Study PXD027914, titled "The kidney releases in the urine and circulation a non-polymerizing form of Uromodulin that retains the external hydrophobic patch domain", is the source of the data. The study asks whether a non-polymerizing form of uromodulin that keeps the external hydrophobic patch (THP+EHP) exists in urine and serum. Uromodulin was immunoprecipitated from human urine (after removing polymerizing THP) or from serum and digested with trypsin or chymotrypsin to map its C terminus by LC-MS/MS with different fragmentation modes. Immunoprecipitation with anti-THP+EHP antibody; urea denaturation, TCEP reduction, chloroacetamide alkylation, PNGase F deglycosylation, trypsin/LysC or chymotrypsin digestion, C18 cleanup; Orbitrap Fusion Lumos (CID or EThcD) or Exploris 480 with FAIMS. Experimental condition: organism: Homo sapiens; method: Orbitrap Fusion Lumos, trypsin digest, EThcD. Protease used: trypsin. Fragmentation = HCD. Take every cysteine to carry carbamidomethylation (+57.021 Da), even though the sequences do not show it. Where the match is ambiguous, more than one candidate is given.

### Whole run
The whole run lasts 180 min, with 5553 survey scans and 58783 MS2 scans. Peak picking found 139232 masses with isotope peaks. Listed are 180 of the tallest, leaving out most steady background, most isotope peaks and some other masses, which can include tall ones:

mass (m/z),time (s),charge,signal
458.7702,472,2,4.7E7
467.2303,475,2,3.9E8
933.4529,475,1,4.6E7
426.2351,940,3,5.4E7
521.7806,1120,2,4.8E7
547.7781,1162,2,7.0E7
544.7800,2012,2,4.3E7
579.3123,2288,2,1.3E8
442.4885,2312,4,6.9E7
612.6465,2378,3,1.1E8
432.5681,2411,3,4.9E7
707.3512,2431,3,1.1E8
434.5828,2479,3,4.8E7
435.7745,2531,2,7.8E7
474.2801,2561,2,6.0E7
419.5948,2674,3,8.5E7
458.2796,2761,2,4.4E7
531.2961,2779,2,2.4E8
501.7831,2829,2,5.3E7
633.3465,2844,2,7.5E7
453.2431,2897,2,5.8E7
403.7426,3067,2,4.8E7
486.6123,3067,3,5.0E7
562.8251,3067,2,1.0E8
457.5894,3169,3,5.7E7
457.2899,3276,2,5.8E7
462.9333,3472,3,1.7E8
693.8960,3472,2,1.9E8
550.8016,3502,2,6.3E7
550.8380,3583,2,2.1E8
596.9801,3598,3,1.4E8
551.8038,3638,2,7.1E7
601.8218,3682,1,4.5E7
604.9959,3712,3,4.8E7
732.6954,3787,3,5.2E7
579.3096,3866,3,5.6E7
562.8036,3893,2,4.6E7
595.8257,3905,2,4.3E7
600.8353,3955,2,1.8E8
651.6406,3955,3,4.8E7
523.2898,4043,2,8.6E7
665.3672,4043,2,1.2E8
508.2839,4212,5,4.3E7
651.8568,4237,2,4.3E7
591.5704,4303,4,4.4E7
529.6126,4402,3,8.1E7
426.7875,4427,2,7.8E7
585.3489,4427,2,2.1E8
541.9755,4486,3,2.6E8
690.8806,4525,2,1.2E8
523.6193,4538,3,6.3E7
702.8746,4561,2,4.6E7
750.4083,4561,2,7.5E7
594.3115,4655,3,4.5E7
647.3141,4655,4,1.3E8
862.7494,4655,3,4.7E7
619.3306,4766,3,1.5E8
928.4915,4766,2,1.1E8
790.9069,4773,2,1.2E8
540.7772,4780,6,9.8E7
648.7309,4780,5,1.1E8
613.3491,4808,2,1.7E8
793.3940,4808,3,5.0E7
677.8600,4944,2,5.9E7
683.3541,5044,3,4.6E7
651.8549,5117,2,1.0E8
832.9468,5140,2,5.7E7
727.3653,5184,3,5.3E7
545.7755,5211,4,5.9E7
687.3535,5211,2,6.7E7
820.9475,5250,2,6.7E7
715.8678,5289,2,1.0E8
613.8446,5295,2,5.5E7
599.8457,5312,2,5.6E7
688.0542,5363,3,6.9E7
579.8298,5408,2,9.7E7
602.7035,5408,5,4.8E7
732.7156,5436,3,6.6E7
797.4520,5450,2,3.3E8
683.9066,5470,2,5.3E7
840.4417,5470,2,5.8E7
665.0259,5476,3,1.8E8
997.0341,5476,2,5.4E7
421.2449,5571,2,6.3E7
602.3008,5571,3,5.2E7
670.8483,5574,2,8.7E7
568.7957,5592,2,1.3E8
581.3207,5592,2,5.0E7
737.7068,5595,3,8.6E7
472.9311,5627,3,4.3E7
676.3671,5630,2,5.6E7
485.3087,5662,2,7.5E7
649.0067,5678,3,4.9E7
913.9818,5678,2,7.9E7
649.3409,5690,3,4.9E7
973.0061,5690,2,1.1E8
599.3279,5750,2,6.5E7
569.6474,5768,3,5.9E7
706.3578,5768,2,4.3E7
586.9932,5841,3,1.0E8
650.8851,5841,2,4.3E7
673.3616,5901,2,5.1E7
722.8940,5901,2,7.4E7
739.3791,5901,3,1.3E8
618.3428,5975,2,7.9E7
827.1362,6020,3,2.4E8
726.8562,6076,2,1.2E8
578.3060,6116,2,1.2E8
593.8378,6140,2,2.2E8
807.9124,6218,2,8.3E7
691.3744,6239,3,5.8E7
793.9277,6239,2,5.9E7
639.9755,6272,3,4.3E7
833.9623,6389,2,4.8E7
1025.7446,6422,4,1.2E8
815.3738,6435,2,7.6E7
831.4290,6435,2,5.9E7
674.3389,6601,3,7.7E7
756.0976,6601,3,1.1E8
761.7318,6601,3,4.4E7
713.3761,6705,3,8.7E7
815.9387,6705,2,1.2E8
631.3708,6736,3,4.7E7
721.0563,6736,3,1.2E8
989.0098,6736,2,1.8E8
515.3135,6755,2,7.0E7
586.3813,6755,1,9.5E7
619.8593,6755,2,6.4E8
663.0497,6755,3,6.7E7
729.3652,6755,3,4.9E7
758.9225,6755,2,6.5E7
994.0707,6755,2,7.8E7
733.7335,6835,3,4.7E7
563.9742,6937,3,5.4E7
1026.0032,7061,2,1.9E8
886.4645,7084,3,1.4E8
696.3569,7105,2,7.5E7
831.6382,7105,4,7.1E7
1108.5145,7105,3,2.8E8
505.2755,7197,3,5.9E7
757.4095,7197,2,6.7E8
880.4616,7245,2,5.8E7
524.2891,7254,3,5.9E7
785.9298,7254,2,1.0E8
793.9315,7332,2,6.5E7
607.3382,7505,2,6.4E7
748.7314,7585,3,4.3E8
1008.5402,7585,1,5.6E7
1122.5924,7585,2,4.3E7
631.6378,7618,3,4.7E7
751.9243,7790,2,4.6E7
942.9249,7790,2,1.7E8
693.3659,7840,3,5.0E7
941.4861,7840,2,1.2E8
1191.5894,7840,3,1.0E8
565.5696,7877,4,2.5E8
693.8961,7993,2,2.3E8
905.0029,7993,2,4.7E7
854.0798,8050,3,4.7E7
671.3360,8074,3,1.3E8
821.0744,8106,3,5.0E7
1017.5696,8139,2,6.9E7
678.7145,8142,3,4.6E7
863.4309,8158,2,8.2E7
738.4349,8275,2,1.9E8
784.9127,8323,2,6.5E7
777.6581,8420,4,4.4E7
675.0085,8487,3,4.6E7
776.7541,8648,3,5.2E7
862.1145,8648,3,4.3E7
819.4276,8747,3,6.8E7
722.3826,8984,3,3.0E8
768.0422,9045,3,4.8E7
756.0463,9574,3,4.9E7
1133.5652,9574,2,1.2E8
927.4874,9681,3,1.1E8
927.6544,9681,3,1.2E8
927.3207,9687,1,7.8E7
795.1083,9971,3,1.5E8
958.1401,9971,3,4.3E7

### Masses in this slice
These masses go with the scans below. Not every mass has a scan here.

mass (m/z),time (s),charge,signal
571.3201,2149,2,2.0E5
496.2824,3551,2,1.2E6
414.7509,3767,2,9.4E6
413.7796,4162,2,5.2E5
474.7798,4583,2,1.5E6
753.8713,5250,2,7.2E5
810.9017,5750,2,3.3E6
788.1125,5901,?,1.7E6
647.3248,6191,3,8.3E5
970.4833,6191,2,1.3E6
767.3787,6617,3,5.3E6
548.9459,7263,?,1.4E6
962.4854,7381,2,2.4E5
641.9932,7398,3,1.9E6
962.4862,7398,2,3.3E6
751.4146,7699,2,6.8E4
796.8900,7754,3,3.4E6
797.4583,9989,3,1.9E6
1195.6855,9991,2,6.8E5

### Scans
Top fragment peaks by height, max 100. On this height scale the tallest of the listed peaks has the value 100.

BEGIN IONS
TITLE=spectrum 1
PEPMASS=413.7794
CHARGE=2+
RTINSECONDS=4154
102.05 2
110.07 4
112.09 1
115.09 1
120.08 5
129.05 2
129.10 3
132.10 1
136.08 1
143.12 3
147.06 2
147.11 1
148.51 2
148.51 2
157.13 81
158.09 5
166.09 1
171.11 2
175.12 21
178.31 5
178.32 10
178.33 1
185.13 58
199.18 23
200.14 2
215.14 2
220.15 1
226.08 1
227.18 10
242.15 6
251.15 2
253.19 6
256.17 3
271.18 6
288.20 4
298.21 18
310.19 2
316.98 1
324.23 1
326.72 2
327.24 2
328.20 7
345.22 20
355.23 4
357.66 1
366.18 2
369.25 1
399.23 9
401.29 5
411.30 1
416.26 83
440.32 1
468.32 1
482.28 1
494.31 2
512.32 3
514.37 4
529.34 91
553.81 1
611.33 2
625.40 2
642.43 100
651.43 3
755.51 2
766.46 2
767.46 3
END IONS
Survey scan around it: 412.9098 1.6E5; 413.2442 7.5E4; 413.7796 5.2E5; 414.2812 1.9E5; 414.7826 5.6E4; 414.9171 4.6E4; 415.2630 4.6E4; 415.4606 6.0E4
Assignment: ALLLAGIR (confidence 98%)
Matched peaks:
- 112.09: immonium R-NH3
- 143.12: internal GI-CO
- 157.13: a(2)
- 158.09: y(1)-NH3
- 171.11: internal GI
- 175.12: y(1)
- 185.13: b(2)
- 199.18: internal LL-CO
- 227.18: internal LL
- 242.15: internal LAG
- 271.18: y(2)-NH3
- 288.20: y(2)
- 298.21: b(3)
- 328.20: y(3)-NH3
- 345.22: y(3)
- 355.23: internal LLAG
- 399.23: y(4)-NH3
- 411.30: b(4)
- 416.26: y(4)
- 512.32: y(5)-NH3
- 529.34: y(5)
- 625.40: y(6)-NH3
- 642.43: y(6)
- 755.51: y(7)
Apparently also in the isolation window: IENLDHLIIR, charge 3, m/z 412.58; its peaks: y(3) 401.29, y(4) 514.37, y(5) 651.43, y(6) 766.46

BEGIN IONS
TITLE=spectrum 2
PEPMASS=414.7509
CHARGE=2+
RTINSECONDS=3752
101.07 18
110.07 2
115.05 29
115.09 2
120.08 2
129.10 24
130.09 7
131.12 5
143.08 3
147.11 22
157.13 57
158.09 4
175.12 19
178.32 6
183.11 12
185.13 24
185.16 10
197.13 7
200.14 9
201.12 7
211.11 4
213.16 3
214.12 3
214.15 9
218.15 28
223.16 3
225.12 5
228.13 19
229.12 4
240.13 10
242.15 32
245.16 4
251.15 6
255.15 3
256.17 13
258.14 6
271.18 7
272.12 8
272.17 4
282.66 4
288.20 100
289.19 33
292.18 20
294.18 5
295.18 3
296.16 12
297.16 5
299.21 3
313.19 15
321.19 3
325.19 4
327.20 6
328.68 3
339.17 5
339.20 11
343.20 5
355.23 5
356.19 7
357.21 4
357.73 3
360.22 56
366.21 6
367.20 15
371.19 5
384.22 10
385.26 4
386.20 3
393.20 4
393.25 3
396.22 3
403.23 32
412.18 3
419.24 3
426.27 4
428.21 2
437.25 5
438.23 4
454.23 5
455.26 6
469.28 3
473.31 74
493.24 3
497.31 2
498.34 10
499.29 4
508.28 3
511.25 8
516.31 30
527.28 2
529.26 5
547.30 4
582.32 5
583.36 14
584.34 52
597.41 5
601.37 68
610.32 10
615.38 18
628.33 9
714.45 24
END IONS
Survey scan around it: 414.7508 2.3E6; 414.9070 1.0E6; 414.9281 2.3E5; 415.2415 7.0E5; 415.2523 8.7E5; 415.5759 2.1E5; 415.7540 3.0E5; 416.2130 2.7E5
Assignment: NIVVDLR (confidence 98%)
Matched peaks:
- 158.09: y(1)-NH3
- 175.12: y(1)
- 200.14: a(2)
- 211.11: b(2)-NH3
- 228.13: b(2)
- 271.18: y(2)-NH3
- 288.20: y(2)
- 292.18: y(5)-H2O 2+
- 299.21: a(3)
- 327.20: b(3)
- 357.73: y(6) 2+
- 386.20: y(3)-NH3
- 403.23: y(3)
- 426.27: b(4)
- 583.36: y(5)-H2O
- 584.34: y(5)-NH3
- 601.37: y(5)
- 714.45: y(6)
Apparently also in the isolation window: EKVDGVVIDLR, charge 3, m/z 414.91; its peaks: b(2) 258.14, b(3) 357.21, y(4) 516.31, b(5) 529.26, y(5) 615.38, b(6) 628.33

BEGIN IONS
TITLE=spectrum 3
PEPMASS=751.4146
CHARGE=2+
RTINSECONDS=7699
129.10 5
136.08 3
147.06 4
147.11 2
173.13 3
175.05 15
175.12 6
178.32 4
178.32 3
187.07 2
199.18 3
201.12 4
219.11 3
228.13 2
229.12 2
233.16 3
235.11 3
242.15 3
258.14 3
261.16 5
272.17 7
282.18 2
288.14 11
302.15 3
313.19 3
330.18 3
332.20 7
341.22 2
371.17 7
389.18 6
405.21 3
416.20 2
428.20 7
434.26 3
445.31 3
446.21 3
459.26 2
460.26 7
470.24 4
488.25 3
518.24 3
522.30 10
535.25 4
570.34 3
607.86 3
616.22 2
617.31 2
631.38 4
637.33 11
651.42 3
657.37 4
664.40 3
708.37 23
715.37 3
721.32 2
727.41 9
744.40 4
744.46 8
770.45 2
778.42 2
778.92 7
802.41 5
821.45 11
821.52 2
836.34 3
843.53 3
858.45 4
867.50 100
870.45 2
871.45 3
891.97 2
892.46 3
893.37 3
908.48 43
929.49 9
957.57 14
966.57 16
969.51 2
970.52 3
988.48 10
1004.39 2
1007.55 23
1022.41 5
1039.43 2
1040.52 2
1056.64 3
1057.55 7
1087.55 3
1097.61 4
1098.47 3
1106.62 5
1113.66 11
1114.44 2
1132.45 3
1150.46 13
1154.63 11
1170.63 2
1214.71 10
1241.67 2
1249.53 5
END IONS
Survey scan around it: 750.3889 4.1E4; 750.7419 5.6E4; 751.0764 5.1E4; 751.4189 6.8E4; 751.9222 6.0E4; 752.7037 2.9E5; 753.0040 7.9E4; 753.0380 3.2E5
Assignment: FSLGMVPLSGLQPR (confidence 99%)
Matched peaks:
- 175.12: y(1)
- 235.11: b(2)
- 258.14: internal SLG
- 272.17: y(2)
- 288.14: internal GMV
- 302.15: internal LGM
- 330.18: b(3)-H2O
- 389.18: internal SLGM
- 405.21: b(4)
- 434.26: y(8) 2+
- 518.24: b(5)-H2O
- 570.34: y(5)
- 617.31: b(6)-H2O
- 657.37: y(6)
- 770.45: y(7)
- 867.50: y(8)
- 966.57: y(9)
- 1097.61: y(10)
- 1154.63: y(11)

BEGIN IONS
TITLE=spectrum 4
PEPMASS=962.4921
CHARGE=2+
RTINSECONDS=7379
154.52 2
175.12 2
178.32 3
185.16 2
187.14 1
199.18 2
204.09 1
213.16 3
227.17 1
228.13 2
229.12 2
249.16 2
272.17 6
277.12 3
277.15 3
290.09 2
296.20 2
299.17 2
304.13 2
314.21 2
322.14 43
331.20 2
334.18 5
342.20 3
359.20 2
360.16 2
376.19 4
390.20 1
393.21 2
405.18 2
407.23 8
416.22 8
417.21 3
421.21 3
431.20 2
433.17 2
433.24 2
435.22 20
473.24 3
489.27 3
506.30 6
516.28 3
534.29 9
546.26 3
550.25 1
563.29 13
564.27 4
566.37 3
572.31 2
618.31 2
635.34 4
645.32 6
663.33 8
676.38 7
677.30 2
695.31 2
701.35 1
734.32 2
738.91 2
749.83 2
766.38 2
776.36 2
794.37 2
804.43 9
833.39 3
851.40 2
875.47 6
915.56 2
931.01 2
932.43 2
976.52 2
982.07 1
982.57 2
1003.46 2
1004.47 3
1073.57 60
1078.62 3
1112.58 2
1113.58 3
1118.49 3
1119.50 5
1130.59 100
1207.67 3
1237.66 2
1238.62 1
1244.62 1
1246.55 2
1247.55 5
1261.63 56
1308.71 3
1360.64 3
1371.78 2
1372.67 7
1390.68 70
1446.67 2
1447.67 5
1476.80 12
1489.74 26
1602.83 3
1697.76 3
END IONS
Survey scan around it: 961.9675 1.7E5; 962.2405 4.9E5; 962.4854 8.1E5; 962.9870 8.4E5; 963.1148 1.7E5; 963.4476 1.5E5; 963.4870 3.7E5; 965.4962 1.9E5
Assignment: TGYLVEMGPTAQIFGSPR (confidence 90%)
Matched peaks:
- 175.12: y(1)
- 185.16: internal LV-CO
- 213.16: internal LV
- 229.12: internal VE
- 249.16: internal YL-CO
- 272.17: y(2)
- 277.15: internal YL
- 304.13: b(3)-H2O
- 322.14: b(3)
- 334.18: internal GYL
- 342.20: internal LVE
- 359.20: y(3)
- 360.16: internal VEM
- 407.23: a(4)
- 416.22: y(4)
- 417.21: b(4)-H2O
- 433.24: internal GYLV
- 435.22: b(4)
- 473.24: internal LVEM
- 506.30: a(5)
- 516.28: b(5)-H2O
- 534.29: b(5)
- 563.29: y(5)
- 635.34: a(6)
- 645.32: b(6)-H2O
- 663.33: b(6)
- 676.38: y(6)
- 766.38: a(7)
- 776.36: b(7)-H2O
- 794.37: b(7)
- 804.43: y(7)
- 833.39: b(8)-H2O
- 851.40: b(8)
- 875.47: y(8)
- 976.52: y(9)
- 1073.57: y(10)
- 1112.58: y(11)-H2O
- 1113.58: y(11)-NH3
- 1130.59: y(11)
- 1261.63: y(12)
- 1372.67: y(13)-H2O
- 1390.68: y(13)
- 1489.74: y(14)
- 1602.83: y(15)

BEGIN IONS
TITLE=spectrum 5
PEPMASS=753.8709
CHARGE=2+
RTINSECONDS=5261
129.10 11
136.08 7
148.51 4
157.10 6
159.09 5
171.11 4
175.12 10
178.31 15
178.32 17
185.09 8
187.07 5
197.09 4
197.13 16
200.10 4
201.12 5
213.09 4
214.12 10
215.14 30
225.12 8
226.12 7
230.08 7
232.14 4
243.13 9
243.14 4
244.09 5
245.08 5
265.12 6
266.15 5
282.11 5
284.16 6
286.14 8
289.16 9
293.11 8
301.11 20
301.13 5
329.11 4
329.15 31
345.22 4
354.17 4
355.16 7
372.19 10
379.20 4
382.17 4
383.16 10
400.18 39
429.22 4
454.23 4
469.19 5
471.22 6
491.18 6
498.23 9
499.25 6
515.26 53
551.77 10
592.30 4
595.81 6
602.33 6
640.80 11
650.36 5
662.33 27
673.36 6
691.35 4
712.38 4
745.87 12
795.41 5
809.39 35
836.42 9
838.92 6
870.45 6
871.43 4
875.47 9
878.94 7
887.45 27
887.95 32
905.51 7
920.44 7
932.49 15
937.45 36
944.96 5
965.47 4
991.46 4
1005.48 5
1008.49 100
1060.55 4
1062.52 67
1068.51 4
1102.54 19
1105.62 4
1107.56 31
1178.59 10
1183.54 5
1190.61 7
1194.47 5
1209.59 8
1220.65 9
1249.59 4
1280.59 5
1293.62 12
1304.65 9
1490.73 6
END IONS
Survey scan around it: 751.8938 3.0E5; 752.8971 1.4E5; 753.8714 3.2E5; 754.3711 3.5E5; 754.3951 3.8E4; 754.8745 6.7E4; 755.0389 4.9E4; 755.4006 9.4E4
Assignment: VNDAVAQFFPENR (confidence 99%)
Matched peaks:
- 175.12: y(1)
- 197.09: b(2)-NH3
- 214.12: b(2)
- 286.14: internal DAV
- 289.16: y(2)
- 301.11: internal NDA
- 329.15: b(3)
- 372.19: a(4)
- 382.17: b(4)-H2O
- 383.16: b(4)-NH3
- 400.18: b(4)
- 498.23: y(4)-NH3
- 499.25: b(5)
- 515.26: y(4)
- 662.33: y(5)
- 809.39: y(6)
- 937.45: y(7)
- 991.46: y(8)-NH3
- 1008.49: y(8)
- 1107.56: y(9)
- 1178.59: y(10)
- 1293.62: y(11)

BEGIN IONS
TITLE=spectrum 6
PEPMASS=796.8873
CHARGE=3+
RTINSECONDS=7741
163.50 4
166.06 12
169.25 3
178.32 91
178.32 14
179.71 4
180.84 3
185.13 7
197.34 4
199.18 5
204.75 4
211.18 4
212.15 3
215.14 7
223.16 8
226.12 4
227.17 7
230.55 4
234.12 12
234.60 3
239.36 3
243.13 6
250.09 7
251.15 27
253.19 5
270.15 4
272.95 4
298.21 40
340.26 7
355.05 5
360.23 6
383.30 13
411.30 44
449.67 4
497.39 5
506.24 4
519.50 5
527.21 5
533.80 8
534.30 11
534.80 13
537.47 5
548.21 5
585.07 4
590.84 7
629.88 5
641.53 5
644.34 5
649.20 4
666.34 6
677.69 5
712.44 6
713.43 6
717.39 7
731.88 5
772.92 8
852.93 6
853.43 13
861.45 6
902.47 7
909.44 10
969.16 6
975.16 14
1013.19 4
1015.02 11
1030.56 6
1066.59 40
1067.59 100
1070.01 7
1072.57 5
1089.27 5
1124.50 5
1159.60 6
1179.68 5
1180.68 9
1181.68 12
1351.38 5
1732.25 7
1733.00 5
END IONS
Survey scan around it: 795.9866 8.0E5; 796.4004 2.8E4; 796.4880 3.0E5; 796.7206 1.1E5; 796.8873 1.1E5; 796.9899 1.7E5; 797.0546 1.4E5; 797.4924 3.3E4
Assignment: not identified
A peptide near this m/z would explain some peaks: IALLLPQEGPLAAVGK, charge 2, m/z 795.49; its peaks: b(2) 185.13, b(3) 298.21, b(4) 411.30, y(8) 712.44, y(11) 1066.59, y(12) 1179.68

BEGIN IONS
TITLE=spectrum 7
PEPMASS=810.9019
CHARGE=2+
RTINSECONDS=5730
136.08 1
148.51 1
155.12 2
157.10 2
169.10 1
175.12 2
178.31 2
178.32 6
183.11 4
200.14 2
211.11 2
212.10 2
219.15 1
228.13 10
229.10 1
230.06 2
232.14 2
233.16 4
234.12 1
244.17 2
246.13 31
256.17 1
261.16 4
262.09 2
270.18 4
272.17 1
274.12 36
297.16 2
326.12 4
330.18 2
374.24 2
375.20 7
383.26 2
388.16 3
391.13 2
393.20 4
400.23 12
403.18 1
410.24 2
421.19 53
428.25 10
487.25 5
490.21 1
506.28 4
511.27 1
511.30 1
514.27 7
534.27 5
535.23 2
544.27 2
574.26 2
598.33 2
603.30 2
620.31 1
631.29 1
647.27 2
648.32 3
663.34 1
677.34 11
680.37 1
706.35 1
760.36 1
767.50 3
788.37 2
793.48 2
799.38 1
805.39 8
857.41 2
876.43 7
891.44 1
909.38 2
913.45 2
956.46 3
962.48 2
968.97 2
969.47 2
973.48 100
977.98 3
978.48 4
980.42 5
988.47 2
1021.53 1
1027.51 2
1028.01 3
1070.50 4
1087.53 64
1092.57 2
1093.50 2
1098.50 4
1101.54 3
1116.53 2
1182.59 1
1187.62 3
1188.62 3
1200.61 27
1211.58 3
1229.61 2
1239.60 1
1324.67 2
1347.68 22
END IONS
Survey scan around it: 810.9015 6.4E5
Assignment: CLFINPAQYNPAGR (confidence 99%)
Matched peaks:
- 136.08: immonium Y
- 169.10: internal PA
- 175.12: y(1)
- 200.14: internal IN-CO
- 212.10: internal NP
- 228.13: internal IN
- 232.14: y(2)
- 233.16: internal LF-CO
- 246.13: a(2)
- 261.16: internal LF
- 274.12: b(2)
- 297.16: internal PAQ
- 374.24: internal LFI
- 375.20: internal FIN
- 393.20: a(3)
- 400.23: y(4)
- 403.18: b(3)-H2O
- 421.19: b(3)
- 487.25: y(9) 2+
- 506.28: a(4)
- 514.27: y(5)
- 534.27: b(4)
- 544.27: y(10) 2+
- 574.26: internal PAQYN
- 631.29: b(5)-NH3
- 648.32: b(5)
- 677.34: y(6)
- 788.37: y(7)-NH3
- 799.38: b(7)-NH3
- 805.39: y(7)
- 876.43: y(8)
- 956.46: y(9)-NH3
- 973.48: y(9)
- 1070.50: y(10)-NH3
- 1087.53: y(10)
- 1200.61: y(11)
- 1347.68: y(12)

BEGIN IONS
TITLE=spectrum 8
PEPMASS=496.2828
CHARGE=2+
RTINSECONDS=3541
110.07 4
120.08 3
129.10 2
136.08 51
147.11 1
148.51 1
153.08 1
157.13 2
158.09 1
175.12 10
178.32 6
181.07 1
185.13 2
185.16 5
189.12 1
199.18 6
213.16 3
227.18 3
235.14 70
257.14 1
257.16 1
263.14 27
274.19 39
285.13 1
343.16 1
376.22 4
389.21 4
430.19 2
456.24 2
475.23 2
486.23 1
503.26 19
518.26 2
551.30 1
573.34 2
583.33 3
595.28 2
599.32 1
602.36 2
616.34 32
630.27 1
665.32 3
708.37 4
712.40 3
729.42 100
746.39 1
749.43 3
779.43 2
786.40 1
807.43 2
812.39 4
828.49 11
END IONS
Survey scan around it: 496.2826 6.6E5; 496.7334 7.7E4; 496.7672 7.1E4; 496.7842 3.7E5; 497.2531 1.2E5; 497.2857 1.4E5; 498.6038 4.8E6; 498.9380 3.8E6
Assignment: YVLLNDVR (confidence 99%)
Matched peaks:
- 136.08: immonium Y
- 158.09: y(1)-NH3
- 175.12: y(1)
- 185.16: internal VL-CO
- 199.18: internal LL-CO
- 213.16: internal VL
- 227.18: internal LL
- 235.14: a(2)
- 257.16: y(2)-NH3
- 263.14: b(2)
- 274.19: y(2)
- 343.16: internal LND
- 376.22: b(3)
- 389.21: y(3)
- 456.24: internal LLND
- 486.23: y(4)-NH3
- 503.26: y(4)
- 599.32: y(5)-NH3
- 616.34: y(5)
- 712.40: y(6)-NH3
- 729.42: y(6)
- 828.49: y(7)

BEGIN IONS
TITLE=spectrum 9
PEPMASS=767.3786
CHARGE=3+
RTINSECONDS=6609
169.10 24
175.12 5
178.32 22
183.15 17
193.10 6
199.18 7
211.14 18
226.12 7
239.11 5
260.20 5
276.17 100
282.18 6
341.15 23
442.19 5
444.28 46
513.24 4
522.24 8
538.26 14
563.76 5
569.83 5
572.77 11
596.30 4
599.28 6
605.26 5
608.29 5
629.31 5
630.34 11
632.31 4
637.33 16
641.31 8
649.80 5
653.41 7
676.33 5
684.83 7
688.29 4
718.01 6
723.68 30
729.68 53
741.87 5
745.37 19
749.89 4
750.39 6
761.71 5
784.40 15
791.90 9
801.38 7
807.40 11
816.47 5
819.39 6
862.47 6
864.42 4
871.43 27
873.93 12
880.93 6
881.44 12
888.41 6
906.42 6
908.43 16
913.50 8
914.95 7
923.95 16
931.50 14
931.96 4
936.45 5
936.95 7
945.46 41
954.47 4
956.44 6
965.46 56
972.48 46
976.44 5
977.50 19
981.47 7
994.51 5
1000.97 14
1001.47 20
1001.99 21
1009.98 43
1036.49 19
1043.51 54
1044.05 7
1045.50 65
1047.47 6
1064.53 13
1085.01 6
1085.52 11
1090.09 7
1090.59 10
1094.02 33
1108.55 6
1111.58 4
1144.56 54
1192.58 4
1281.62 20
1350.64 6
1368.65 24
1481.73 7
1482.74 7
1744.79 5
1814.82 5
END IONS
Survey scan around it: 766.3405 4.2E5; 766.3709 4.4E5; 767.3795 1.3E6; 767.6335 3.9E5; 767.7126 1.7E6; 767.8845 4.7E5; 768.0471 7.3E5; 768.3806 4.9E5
Assignment: IPAGDTYTLSHTATSFVFDTR (confidence 99%)
Matched peaks:
- 169.10: internal PA
- 175.12: y(1)
- 183.15: a(2)
- 211.14: b(2)
- 226.12: internal PAG
- 239.11: internal HT
- 276.17: y(2)
- 282.18: b(3)
- 341.15: internal PAGD
- 442.19: internal PAGDT
- 538.26: y(4)
- 605.26: internal PAGDTY
- 629.31: b(12) 2+
- 632.31: y(11)-H2O 2+
- 637.33: y(5)
- 641.31: y(11) 2+
- 684.83: y(12) 2+
- 729.68: y(20) 3+
- 761.71: parent-NH3 3+
- 784.40: y(6)
- 791.90: y(14) 2+
- 801.38: b(8)-H2O
- 819.39: b(8)
- 864.42: y(15)-H2O 2+
- 871.43: y(7)
- 914.95: y(16)-H2O 2+
- 923.95: y(16) 2+
- 954.47: y(8)-H2O
- 972.48: y(8)
- 981.47: y(17) 2+
- 1000.97: y(18)-H2O 2+
- 1001.47: y(18)-H2O 2+ M+1
- 1009.98: y(18) 2+
- 1036.49: y(19)-H2O 2+
- 1043.51: y(9)
- 1045.50: y(19) 2+
- 1085.01: y(20)-H2O 2+
- 1085.52: y(20)-NH3 2+
- 1094.02: y(20) 2+
- 1144.56: y(10)
- 1281.62: y(11)
- 1350.64: y(12)-H2O
- 1368.65: y(12)
- 1481.73: y(13)
- 1482.74: y(13) M+1
Apparently also in the isolation window: RKPASIYDYKFEDFEIVGYDADPSIK, charge 4, m/z 767.38; its peaks: y(2) 260.20, y(4) 444.28, y(6) 630.34, b(6) 653.41, y(7) 745.37, b(7) 816.47, y(8) 908.43, b(8) 931.50, y(9) 965.46, y(10) 1064.53

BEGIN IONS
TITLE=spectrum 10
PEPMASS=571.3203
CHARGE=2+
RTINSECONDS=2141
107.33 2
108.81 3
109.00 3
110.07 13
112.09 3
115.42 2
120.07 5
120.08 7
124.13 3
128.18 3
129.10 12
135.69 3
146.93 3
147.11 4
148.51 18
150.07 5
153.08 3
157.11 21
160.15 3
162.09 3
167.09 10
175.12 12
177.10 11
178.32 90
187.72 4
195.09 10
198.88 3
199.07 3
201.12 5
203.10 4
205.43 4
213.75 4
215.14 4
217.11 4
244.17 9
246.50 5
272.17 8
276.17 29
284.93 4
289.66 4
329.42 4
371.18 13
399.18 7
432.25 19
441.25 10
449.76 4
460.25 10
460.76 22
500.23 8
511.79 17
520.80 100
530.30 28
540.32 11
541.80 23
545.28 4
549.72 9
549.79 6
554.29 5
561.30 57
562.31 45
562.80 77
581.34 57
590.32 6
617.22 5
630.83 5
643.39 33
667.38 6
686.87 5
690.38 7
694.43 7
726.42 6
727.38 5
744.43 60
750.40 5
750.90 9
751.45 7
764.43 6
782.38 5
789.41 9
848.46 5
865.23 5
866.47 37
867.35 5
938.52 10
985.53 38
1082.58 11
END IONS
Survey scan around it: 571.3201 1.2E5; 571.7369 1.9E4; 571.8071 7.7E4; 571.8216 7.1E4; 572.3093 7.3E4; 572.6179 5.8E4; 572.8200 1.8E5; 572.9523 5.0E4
Assignment: RPVLDLGDRT (confidence 99%)
Matched peaks:
- 112.09: immonium R-NH3
- 120.07: y(1)
- 276.17: y(2)
- 511.79: b(9) 2+
- 561.30: y(5)
- 562.31: parent-H2O 2+
- 562.80: parent-NH3 2+
- 581.34: b(5)
- 694.43: b(6)
- 751.45: b(7)
- 789.41: y(7)
- 848.46: b(8)-H2O
- 866.47: b(8)
- 985.53: y(9)

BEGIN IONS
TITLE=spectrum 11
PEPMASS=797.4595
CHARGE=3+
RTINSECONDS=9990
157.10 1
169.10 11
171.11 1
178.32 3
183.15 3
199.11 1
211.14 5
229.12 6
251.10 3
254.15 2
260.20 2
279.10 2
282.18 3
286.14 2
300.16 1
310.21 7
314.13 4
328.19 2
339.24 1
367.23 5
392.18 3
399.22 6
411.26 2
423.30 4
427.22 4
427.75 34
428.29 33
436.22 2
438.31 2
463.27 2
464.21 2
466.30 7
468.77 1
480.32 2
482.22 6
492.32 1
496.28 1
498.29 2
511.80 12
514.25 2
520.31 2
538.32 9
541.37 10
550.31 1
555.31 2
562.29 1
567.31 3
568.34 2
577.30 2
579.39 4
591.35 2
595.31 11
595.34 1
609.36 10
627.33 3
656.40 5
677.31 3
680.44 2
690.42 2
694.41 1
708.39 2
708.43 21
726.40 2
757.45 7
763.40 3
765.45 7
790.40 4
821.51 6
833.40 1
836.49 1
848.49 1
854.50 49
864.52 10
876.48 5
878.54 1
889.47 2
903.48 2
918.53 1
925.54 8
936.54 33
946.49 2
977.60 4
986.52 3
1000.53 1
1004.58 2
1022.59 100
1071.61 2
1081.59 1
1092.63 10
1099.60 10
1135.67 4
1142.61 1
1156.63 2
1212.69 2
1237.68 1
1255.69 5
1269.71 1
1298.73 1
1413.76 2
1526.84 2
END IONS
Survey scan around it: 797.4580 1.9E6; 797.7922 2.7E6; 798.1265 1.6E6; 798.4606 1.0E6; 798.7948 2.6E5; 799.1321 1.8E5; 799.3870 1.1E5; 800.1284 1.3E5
Assignment: GVPLVLDAVIDYLPAPTDIPAIK (confidence 99%)
Matched peaks:
- 157.10: b(2)
- 169.10: internal PA
- 171.11: internal AV
- 183.15: internal PL-CO
- 199.11: internal PT
- 211.14: internal PL
- 229.12: internal LD
- 251.10: internal DY-CO
- 254.15: b(3)
- 260.20: y(2)
- 279.10: internal DY
- 282.18: internal LPA
- 286.14: internal DAV
- 300.16: internal LDA
- 310.21: internal VPL
- 314.13: internal PTD
- 328.19: internal VLD
- 339.24: a(4)
- 367.23: b(4)
- 392.18: internal IDY
- 399.22: internal VLDA
- 411.26: y(4)-NH3
- 423.30: internal PLVL
- 427.22: internal PTDI
- 427.75: y(8) 2+
- 428.29: y(4)
- 438.31: a(5)
- 463.27: y(9) 2+
- 466.30: b(5)
- 482.22: internal PAPTD
- 511.80: y(10) 2+
- 538.32: internal PLVLD
- 541.37: y(5)
- 568.34: y(11) 2+
- 579.39: b(6)
- 595.31: internal PAPTDI
- 609.36: internal PLVLDA
- 656.40: y(6)
- 694.41: b(7)
- 757.45: y(7)
- 765.45: b(8)
- 836.49: y(8)-H2O
- 854.50: y(8)
- 864.52: b(9)
- 925.54: y(9)
- 977.60: b(10)
- 1004.58: y(10)-H2O
- 1022.59: y(10)
- 1092.63: b(11)
- 1135.67: y(11)
- 1237.68: b(12)-H2O
- 1255.69: b(12)
- 1298.73: y(12)
- 1413.76: y(13)
- 1526.84: y(14)

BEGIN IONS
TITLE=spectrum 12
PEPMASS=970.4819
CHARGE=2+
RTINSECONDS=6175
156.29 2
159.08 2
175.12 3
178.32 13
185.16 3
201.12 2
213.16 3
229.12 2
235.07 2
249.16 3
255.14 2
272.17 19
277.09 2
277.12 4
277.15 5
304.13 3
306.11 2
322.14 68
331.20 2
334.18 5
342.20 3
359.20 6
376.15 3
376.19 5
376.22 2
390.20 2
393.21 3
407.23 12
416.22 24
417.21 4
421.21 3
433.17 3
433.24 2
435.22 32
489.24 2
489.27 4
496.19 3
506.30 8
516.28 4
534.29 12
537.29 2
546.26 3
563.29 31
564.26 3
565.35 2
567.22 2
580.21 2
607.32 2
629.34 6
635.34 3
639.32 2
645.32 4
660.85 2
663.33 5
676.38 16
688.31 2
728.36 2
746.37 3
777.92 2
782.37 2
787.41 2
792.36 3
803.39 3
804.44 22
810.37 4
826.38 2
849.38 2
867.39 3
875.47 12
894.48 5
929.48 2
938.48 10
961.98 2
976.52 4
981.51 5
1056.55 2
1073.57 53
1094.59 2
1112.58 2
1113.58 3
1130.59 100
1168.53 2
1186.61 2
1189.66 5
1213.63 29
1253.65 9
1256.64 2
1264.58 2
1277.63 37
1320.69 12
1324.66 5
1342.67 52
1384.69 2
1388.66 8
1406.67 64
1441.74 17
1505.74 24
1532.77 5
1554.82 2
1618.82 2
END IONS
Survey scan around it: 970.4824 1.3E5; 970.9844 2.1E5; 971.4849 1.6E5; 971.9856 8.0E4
Relative to scan 4, this peptide measures about 15.98 Da heavier. Recurring here: scan 4's y(4), y(5), y(6), y(7), y(8), y(9), y(10) and y(11). Moved by the same mass: that scan's b(7) to 810.37, b(8) to 867.39, y(12) to 1277.63, y(13) to 1406.67, y(14) to 1505.74.
Assignment: TGYLVEM[Oxidation]GPTAQIFGSPR (confidence 99%)
Matched peaks:
- 159.08: b(2)
- 175.12: y(1)
- 185.16: internal LV-CO
- 201.12: internal VE-CO
- 213.16: internal LV
- 229.12: internal VE
- 249.16: internal YL-CO
- 255.14: y(2)-NH3
- 272.17: y(2)
- 277.09: internal EM[Oxidation]
- 277.15: internal YL
- 304.13: b(3)-H2O
- 322.14: b(3)
- 334.18: internal GYL
- 342.20: internal LVE
- 359.20: y(3)
- 376.15: internal VEM[Oxidation]
- 376.22: internal YLV
- 407.23: a(4)
- 416.22: y(4)
- 417.21: b(4)-H2O
- 433.17: internal VEM[Oxidation]G
- 433.24: internal GYLV
- 435.22: b(4)
- 489.24: internal LVEM[Oxidation]
- 506.30: a(5)
- 516.28: b(5)-H2O
- 534.29: b(5)
- 537.29: y(10) 2+
- 563.29: y(5)
- 607.32: y(12)-CH4SO 2+
- 635.34: a(6)
- 639.32: y(12) 2+
- 645.32: b(6)-H2O
- 663.33: b(6)
- 676.38: y(6)
- 746.37: b(7)-CH4SO
- 782.37: a(7)
- 787.41: y(7)-NH3
- 792.36: b(7)-H2O
- 803.39: b(8)-CH4SO
- 804.44: y(7)
- 810.37: b(7)
- 849.38: b(8)-H2O
- 867.39: b(8)
- 875.47: y(8)
- 938.48: parent-CH4SO 2+
- 976.52: y(9)
- 1056.55: y(10)-NH3
- 1073.57: y(10)
- 1112.58: y(11)-H2O
- 1113.58: y(11)-NH3
- 1130.59: y(11)
- 1213.63: y(12)-CH4SO
- 1264.58: b(12)
- 1277.63: y(12)
- 1342.67: y(13)-CH4SO
- 1388.66: y(13)-H2O
- 1406.67: y(13)
- 1441.74: y(14)-CH4SO
- 1505.74: y(14)
- 1554.82: y(15)-CH4SO
- 1618.82: y(15)

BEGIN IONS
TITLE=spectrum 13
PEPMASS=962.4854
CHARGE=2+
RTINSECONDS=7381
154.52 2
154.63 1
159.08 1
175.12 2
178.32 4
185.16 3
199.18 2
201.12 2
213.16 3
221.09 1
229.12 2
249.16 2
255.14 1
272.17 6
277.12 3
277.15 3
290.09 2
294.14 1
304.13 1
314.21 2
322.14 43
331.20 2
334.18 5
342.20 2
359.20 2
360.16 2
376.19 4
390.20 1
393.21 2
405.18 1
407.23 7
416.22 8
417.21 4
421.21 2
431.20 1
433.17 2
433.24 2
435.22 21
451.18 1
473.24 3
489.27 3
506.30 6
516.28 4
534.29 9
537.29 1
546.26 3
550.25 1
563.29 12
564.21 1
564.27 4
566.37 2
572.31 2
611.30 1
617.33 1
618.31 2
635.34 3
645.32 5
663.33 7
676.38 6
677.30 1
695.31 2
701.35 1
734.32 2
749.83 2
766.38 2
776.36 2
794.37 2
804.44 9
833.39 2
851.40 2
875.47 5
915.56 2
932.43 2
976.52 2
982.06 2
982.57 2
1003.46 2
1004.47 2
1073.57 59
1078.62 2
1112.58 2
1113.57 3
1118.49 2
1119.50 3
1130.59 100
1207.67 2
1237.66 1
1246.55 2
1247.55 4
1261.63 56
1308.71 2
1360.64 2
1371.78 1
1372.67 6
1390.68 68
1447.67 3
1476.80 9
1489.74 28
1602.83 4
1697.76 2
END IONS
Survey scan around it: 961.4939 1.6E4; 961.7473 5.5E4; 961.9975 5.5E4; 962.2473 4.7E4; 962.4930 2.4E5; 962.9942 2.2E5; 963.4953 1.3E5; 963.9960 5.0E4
The same precursor as scan 4 and at about the same time. Shared peaks include scan 4's y(8), y(9), y(10), y(11), y(12), y(13), y(14) and y(15).
Assignment: TGYLVEMGPTAQIFGSPR (confidence 99%)
Matched peaks:
- 159.08: b(2)
- 175.12: y(1)
- 185.16: internal LV-CO
- 201.12: internal VE-CO
- 213.16: internal LV
- 221.09: internal GY
- 229.12: internal VE
- 249.16: internal YL-CO
- 255.14: y(2)-NH3
- 272.17: y(2)
- 277.15: internal YL
- 294.14: a(3)
- 304.13: b(3)-H2O
- 322.14: b(3)
- 334.18: internal GYL
- 342.20: internal LVE
- 359.20: y(3)
- 360.16: internal VEM
- 407.23: a(4)
- 416.22: y(4)
- 417.21: b(4)-H2O
- 433.24: internal GYLV
- 435.22: b(4)
- 473.24: internal LVEM
- 506.30: a(5)
- 516.28: b(5)-H2O
- 534.29: b(5)
- 537.29: y(10) 2+
- 563.29: y(5)
- 635.34: a(6)
- 645.32: b(6)-H2O
- 663.33: b(6)
- 676.38: y(6)
- 766.38: a(7)
- 776.36: b(7)-H2O
- 794.37: b(7)
- 804.44: y(7)
- 833.39: b(8)-H2O
- 851.40: b(8)
- 875.47: y(8)
- 976.52: y(9)
- 1073.57: y(10)
- 1112.58: y(11)-H2O
- 1113.57: y(11)-NH3
- 1130.59: y(11)
- 1261.63: y(12)
- 1372.67: y(13)-H2O
- 1390.68: y(13)
- 1489.74: y(14)
- 1602.83: y(15)

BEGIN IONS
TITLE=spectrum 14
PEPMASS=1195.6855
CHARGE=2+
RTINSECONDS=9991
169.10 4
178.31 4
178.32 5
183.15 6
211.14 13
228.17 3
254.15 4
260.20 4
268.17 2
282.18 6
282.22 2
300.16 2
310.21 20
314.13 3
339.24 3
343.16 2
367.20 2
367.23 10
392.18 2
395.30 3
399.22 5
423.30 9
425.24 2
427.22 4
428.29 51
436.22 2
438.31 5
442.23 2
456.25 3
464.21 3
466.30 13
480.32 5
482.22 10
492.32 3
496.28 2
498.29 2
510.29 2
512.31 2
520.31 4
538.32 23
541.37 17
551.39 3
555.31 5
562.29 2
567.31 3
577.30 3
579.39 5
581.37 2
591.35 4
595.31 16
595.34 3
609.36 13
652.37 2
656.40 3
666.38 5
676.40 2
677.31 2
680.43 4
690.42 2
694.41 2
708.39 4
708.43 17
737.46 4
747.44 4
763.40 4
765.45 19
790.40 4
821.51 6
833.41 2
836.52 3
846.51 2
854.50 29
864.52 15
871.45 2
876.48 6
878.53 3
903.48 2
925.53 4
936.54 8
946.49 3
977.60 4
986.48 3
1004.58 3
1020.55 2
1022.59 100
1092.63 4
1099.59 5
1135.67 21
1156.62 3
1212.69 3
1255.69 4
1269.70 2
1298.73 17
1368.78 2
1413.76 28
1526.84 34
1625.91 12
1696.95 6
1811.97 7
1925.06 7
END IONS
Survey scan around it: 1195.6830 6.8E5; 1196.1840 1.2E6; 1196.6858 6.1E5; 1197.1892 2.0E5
The same neutral mass as scan 11, in a different charge state and at about the same time. Recurring here: scan 11's y(6), y(8), y(9), y(10), y(11), y(12), y(13) and y(14).
Assignment: GVPLVLDAVIDYLPAPTDIPAIK (confidence 99%)
Matched peaks:
- 169.10: internal PA
- 183.15: internal PL-CO
- 211.14: internal PL
- 254.15: b(3)
- 260.20: y(2)
- 282.18: internal LPA
- 300.16: internal LDA
- 310.21: internal VPL
- 314.13: internal PTD
- 339.24: a(4)
- 367.20: internal PAPT
- 367.23: b(4)
- 392.18: internal IDY
- 399.22: internal VLDA
- 423.30: internal PLVL
- 427.22: internal PTDI
- 428.29: y(4)
- 438.31: a(5)
- 466.30: b(5)
- 482.22: internal PAPTD
- 538.32: internal PLVLD
- 541.37: y(5)
- 551.39: a(6)
- 579.39: b(6)
- 595.31: internal PAPTDI
- 609.36: internal PLVLDA
- 656.40: y(6)
- 676.40: b(7)-H2O
- 694.41: b(7)
- 737.46: a(8)
- 747.44: b(8)-H2O
- 765.45: b(8)
- 836.52: a(9)
- 846.51: b(9)-H2O
- 854.50: y(8)
- 864.52: b(9)
- 925.53: y(9)
- 977.60: b(10)
- 1004.58: y(10)-H2O
- 1022.59: y(10)
- 1092.63: b(11)
- 1135.67: y(11)
- 1255.69: b(12)
- 1298.73: y(12)
- 1368.78: b(13)
- 1413.76: y(13)
- 1526.84: y(14)
- 1625.91: y(15)
- 1696.95: y(16)
- 1811.97: y(17)
- 1925.06: y(18)

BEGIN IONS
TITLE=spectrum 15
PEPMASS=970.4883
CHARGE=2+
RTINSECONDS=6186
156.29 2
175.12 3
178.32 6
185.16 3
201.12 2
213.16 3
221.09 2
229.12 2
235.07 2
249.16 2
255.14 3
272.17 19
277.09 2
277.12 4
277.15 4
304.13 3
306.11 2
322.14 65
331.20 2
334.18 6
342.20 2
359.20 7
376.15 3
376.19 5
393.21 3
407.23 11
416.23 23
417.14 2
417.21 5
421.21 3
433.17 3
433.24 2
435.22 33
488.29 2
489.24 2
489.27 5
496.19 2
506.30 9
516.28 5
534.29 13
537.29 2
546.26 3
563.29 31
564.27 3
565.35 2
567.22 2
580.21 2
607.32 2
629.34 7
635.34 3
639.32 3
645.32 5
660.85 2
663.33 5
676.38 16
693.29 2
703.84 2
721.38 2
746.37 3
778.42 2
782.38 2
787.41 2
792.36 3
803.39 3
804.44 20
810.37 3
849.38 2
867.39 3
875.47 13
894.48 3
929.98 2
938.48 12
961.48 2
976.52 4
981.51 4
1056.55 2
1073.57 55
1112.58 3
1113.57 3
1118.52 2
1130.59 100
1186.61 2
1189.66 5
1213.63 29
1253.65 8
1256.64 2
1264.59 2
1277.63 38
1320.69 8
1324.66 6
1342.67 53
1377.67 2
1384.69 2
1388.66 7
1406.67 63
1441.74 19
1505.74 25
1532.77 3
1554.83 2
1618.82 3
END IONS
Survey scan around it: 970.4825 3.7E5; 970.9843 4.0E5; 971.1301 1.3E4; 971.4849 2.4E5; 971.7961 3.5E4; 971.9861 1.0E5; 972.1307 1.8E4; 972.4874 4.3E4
The same precursor as scan 12 and at about the same time. Shared peaks include scan 12's y(10), y(10) 2+, y(11), y(12), y(12) 2+, y(13), y(14) and y(15).
Assignment: TGYLVEM[Oxidation]GPTAQIFGSPR (confidence 99%)
Matched peaks:
- 175.12: y(1)
- 185.16: internal LV-CO
- 201.12: internal VE-CO
- 213.16: internal LV
- 221.09: internal GY
- 229.12: internal VE
- 249.16: internal YL-CO
- 255.14: y(2)-NH3
- 272.17: y(2)
- 277.09: internal EM[Oxidation]
- 277.15: internal YL
- 304.13: b(3)-H2O
- 322.14: b(3)
- 334.18: internal GYL
- 342.20: internal LVE
- 359.20: y(3)
- 376.15: internal VEM[Oxidation]
- 407.23: a(4)
- 416.23: y(4)
- 417.21: b(4)-H2O
- 433.17: internal VEM[Oxidation]G
- 433.24: internal GYLV
- 435.22: b(4)
- 489.24: internal LVEM[Oxidation]
- 506.30: a(5)
- 516.28: b(5)-H2O
- 534.29: b(5)
- 537.29: y(10) 2+
- 563.29: y(5)
- 607.32: y(12)-CH4SO 2+
- 635.34: a(6)
- 639.32: y(12) 2+
- 645.32: b(6)-H2O
- 663.33: b(6)
- 676.38: y(6)
- 703.84: y(13) 2+
- 746.37: b(7)-CH4SO
- 782.38: a(7)
- 787.41: y(7)-NH3
- 792.36: b(7)-H2O
- 803.39: b(8)-CH4SO
- 804.44: y(7)
- 810.37: b(7)
- 849.38: b(8)-H2O
- 867.39: b(8)
- 875.47: y(8)
- 938.48: parent-CH4SO 2+
- 961.48: parent-H2O 2+
- 976.52: y(9)
- 1056.55: y(10)-NH3
- 1073.57: y(10)
- 1112.58: y(11)-H2O
- 1113.57: y(11)-NH3
- 1118.52: b(11)-H2O
- 1130.59: y(11)
- 1213.63: y(12)-CH4SO
- 1264.59: b(12)
- 1277.63: y(12)
- 1342.67: y(13)-CH4SO
- 1377.67: b(13)
- 1388.66: y(13)-H2O
- 1406.67: y(13)
- 1441.74: y(14)-CH4SO
- 1505.74: y(14)
- 1554.83: y(15)-CH4SO
- 1618.82: y(15)

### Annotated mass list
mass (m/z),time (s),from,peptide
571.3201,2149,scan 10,RPVLDLGDRT
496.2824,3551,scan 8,YVLLNDVR
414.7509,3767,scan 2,NIVVDLR
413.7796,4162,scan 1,ALLLAGIR
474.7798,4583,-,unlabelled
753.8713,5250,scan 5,VNDAVAQFFPENR
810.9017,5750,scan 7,CLFINPAQYNPAGR
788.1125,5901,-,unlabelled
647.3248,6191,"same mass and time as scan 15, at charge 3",TGYLVEM[Oxidation]GPTAQIFGSPR
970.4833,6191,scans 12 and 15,TGYLVEM[Oxidation]GPTAQIFGSPR
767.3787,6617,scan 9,IPAGDTYTLSHTATSFVFDTR
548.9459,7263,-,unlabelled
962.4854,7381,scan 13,TGYLVEMGPTAQIFGSPR
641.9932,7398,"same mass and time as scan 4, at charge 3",TGYLVEMGPTAQIFGSPR
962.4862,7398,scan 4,TGYLVEMGPTAQIFGSPR
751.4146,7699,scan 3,FSLGMVPLSGLQPR
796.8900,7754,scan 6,unlabelled
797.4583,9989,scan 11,GVPLVLDAVIDYLPAPTDIPAIK
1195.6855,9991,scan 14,GVPLVLDAVIDYLPAPTDIPAIK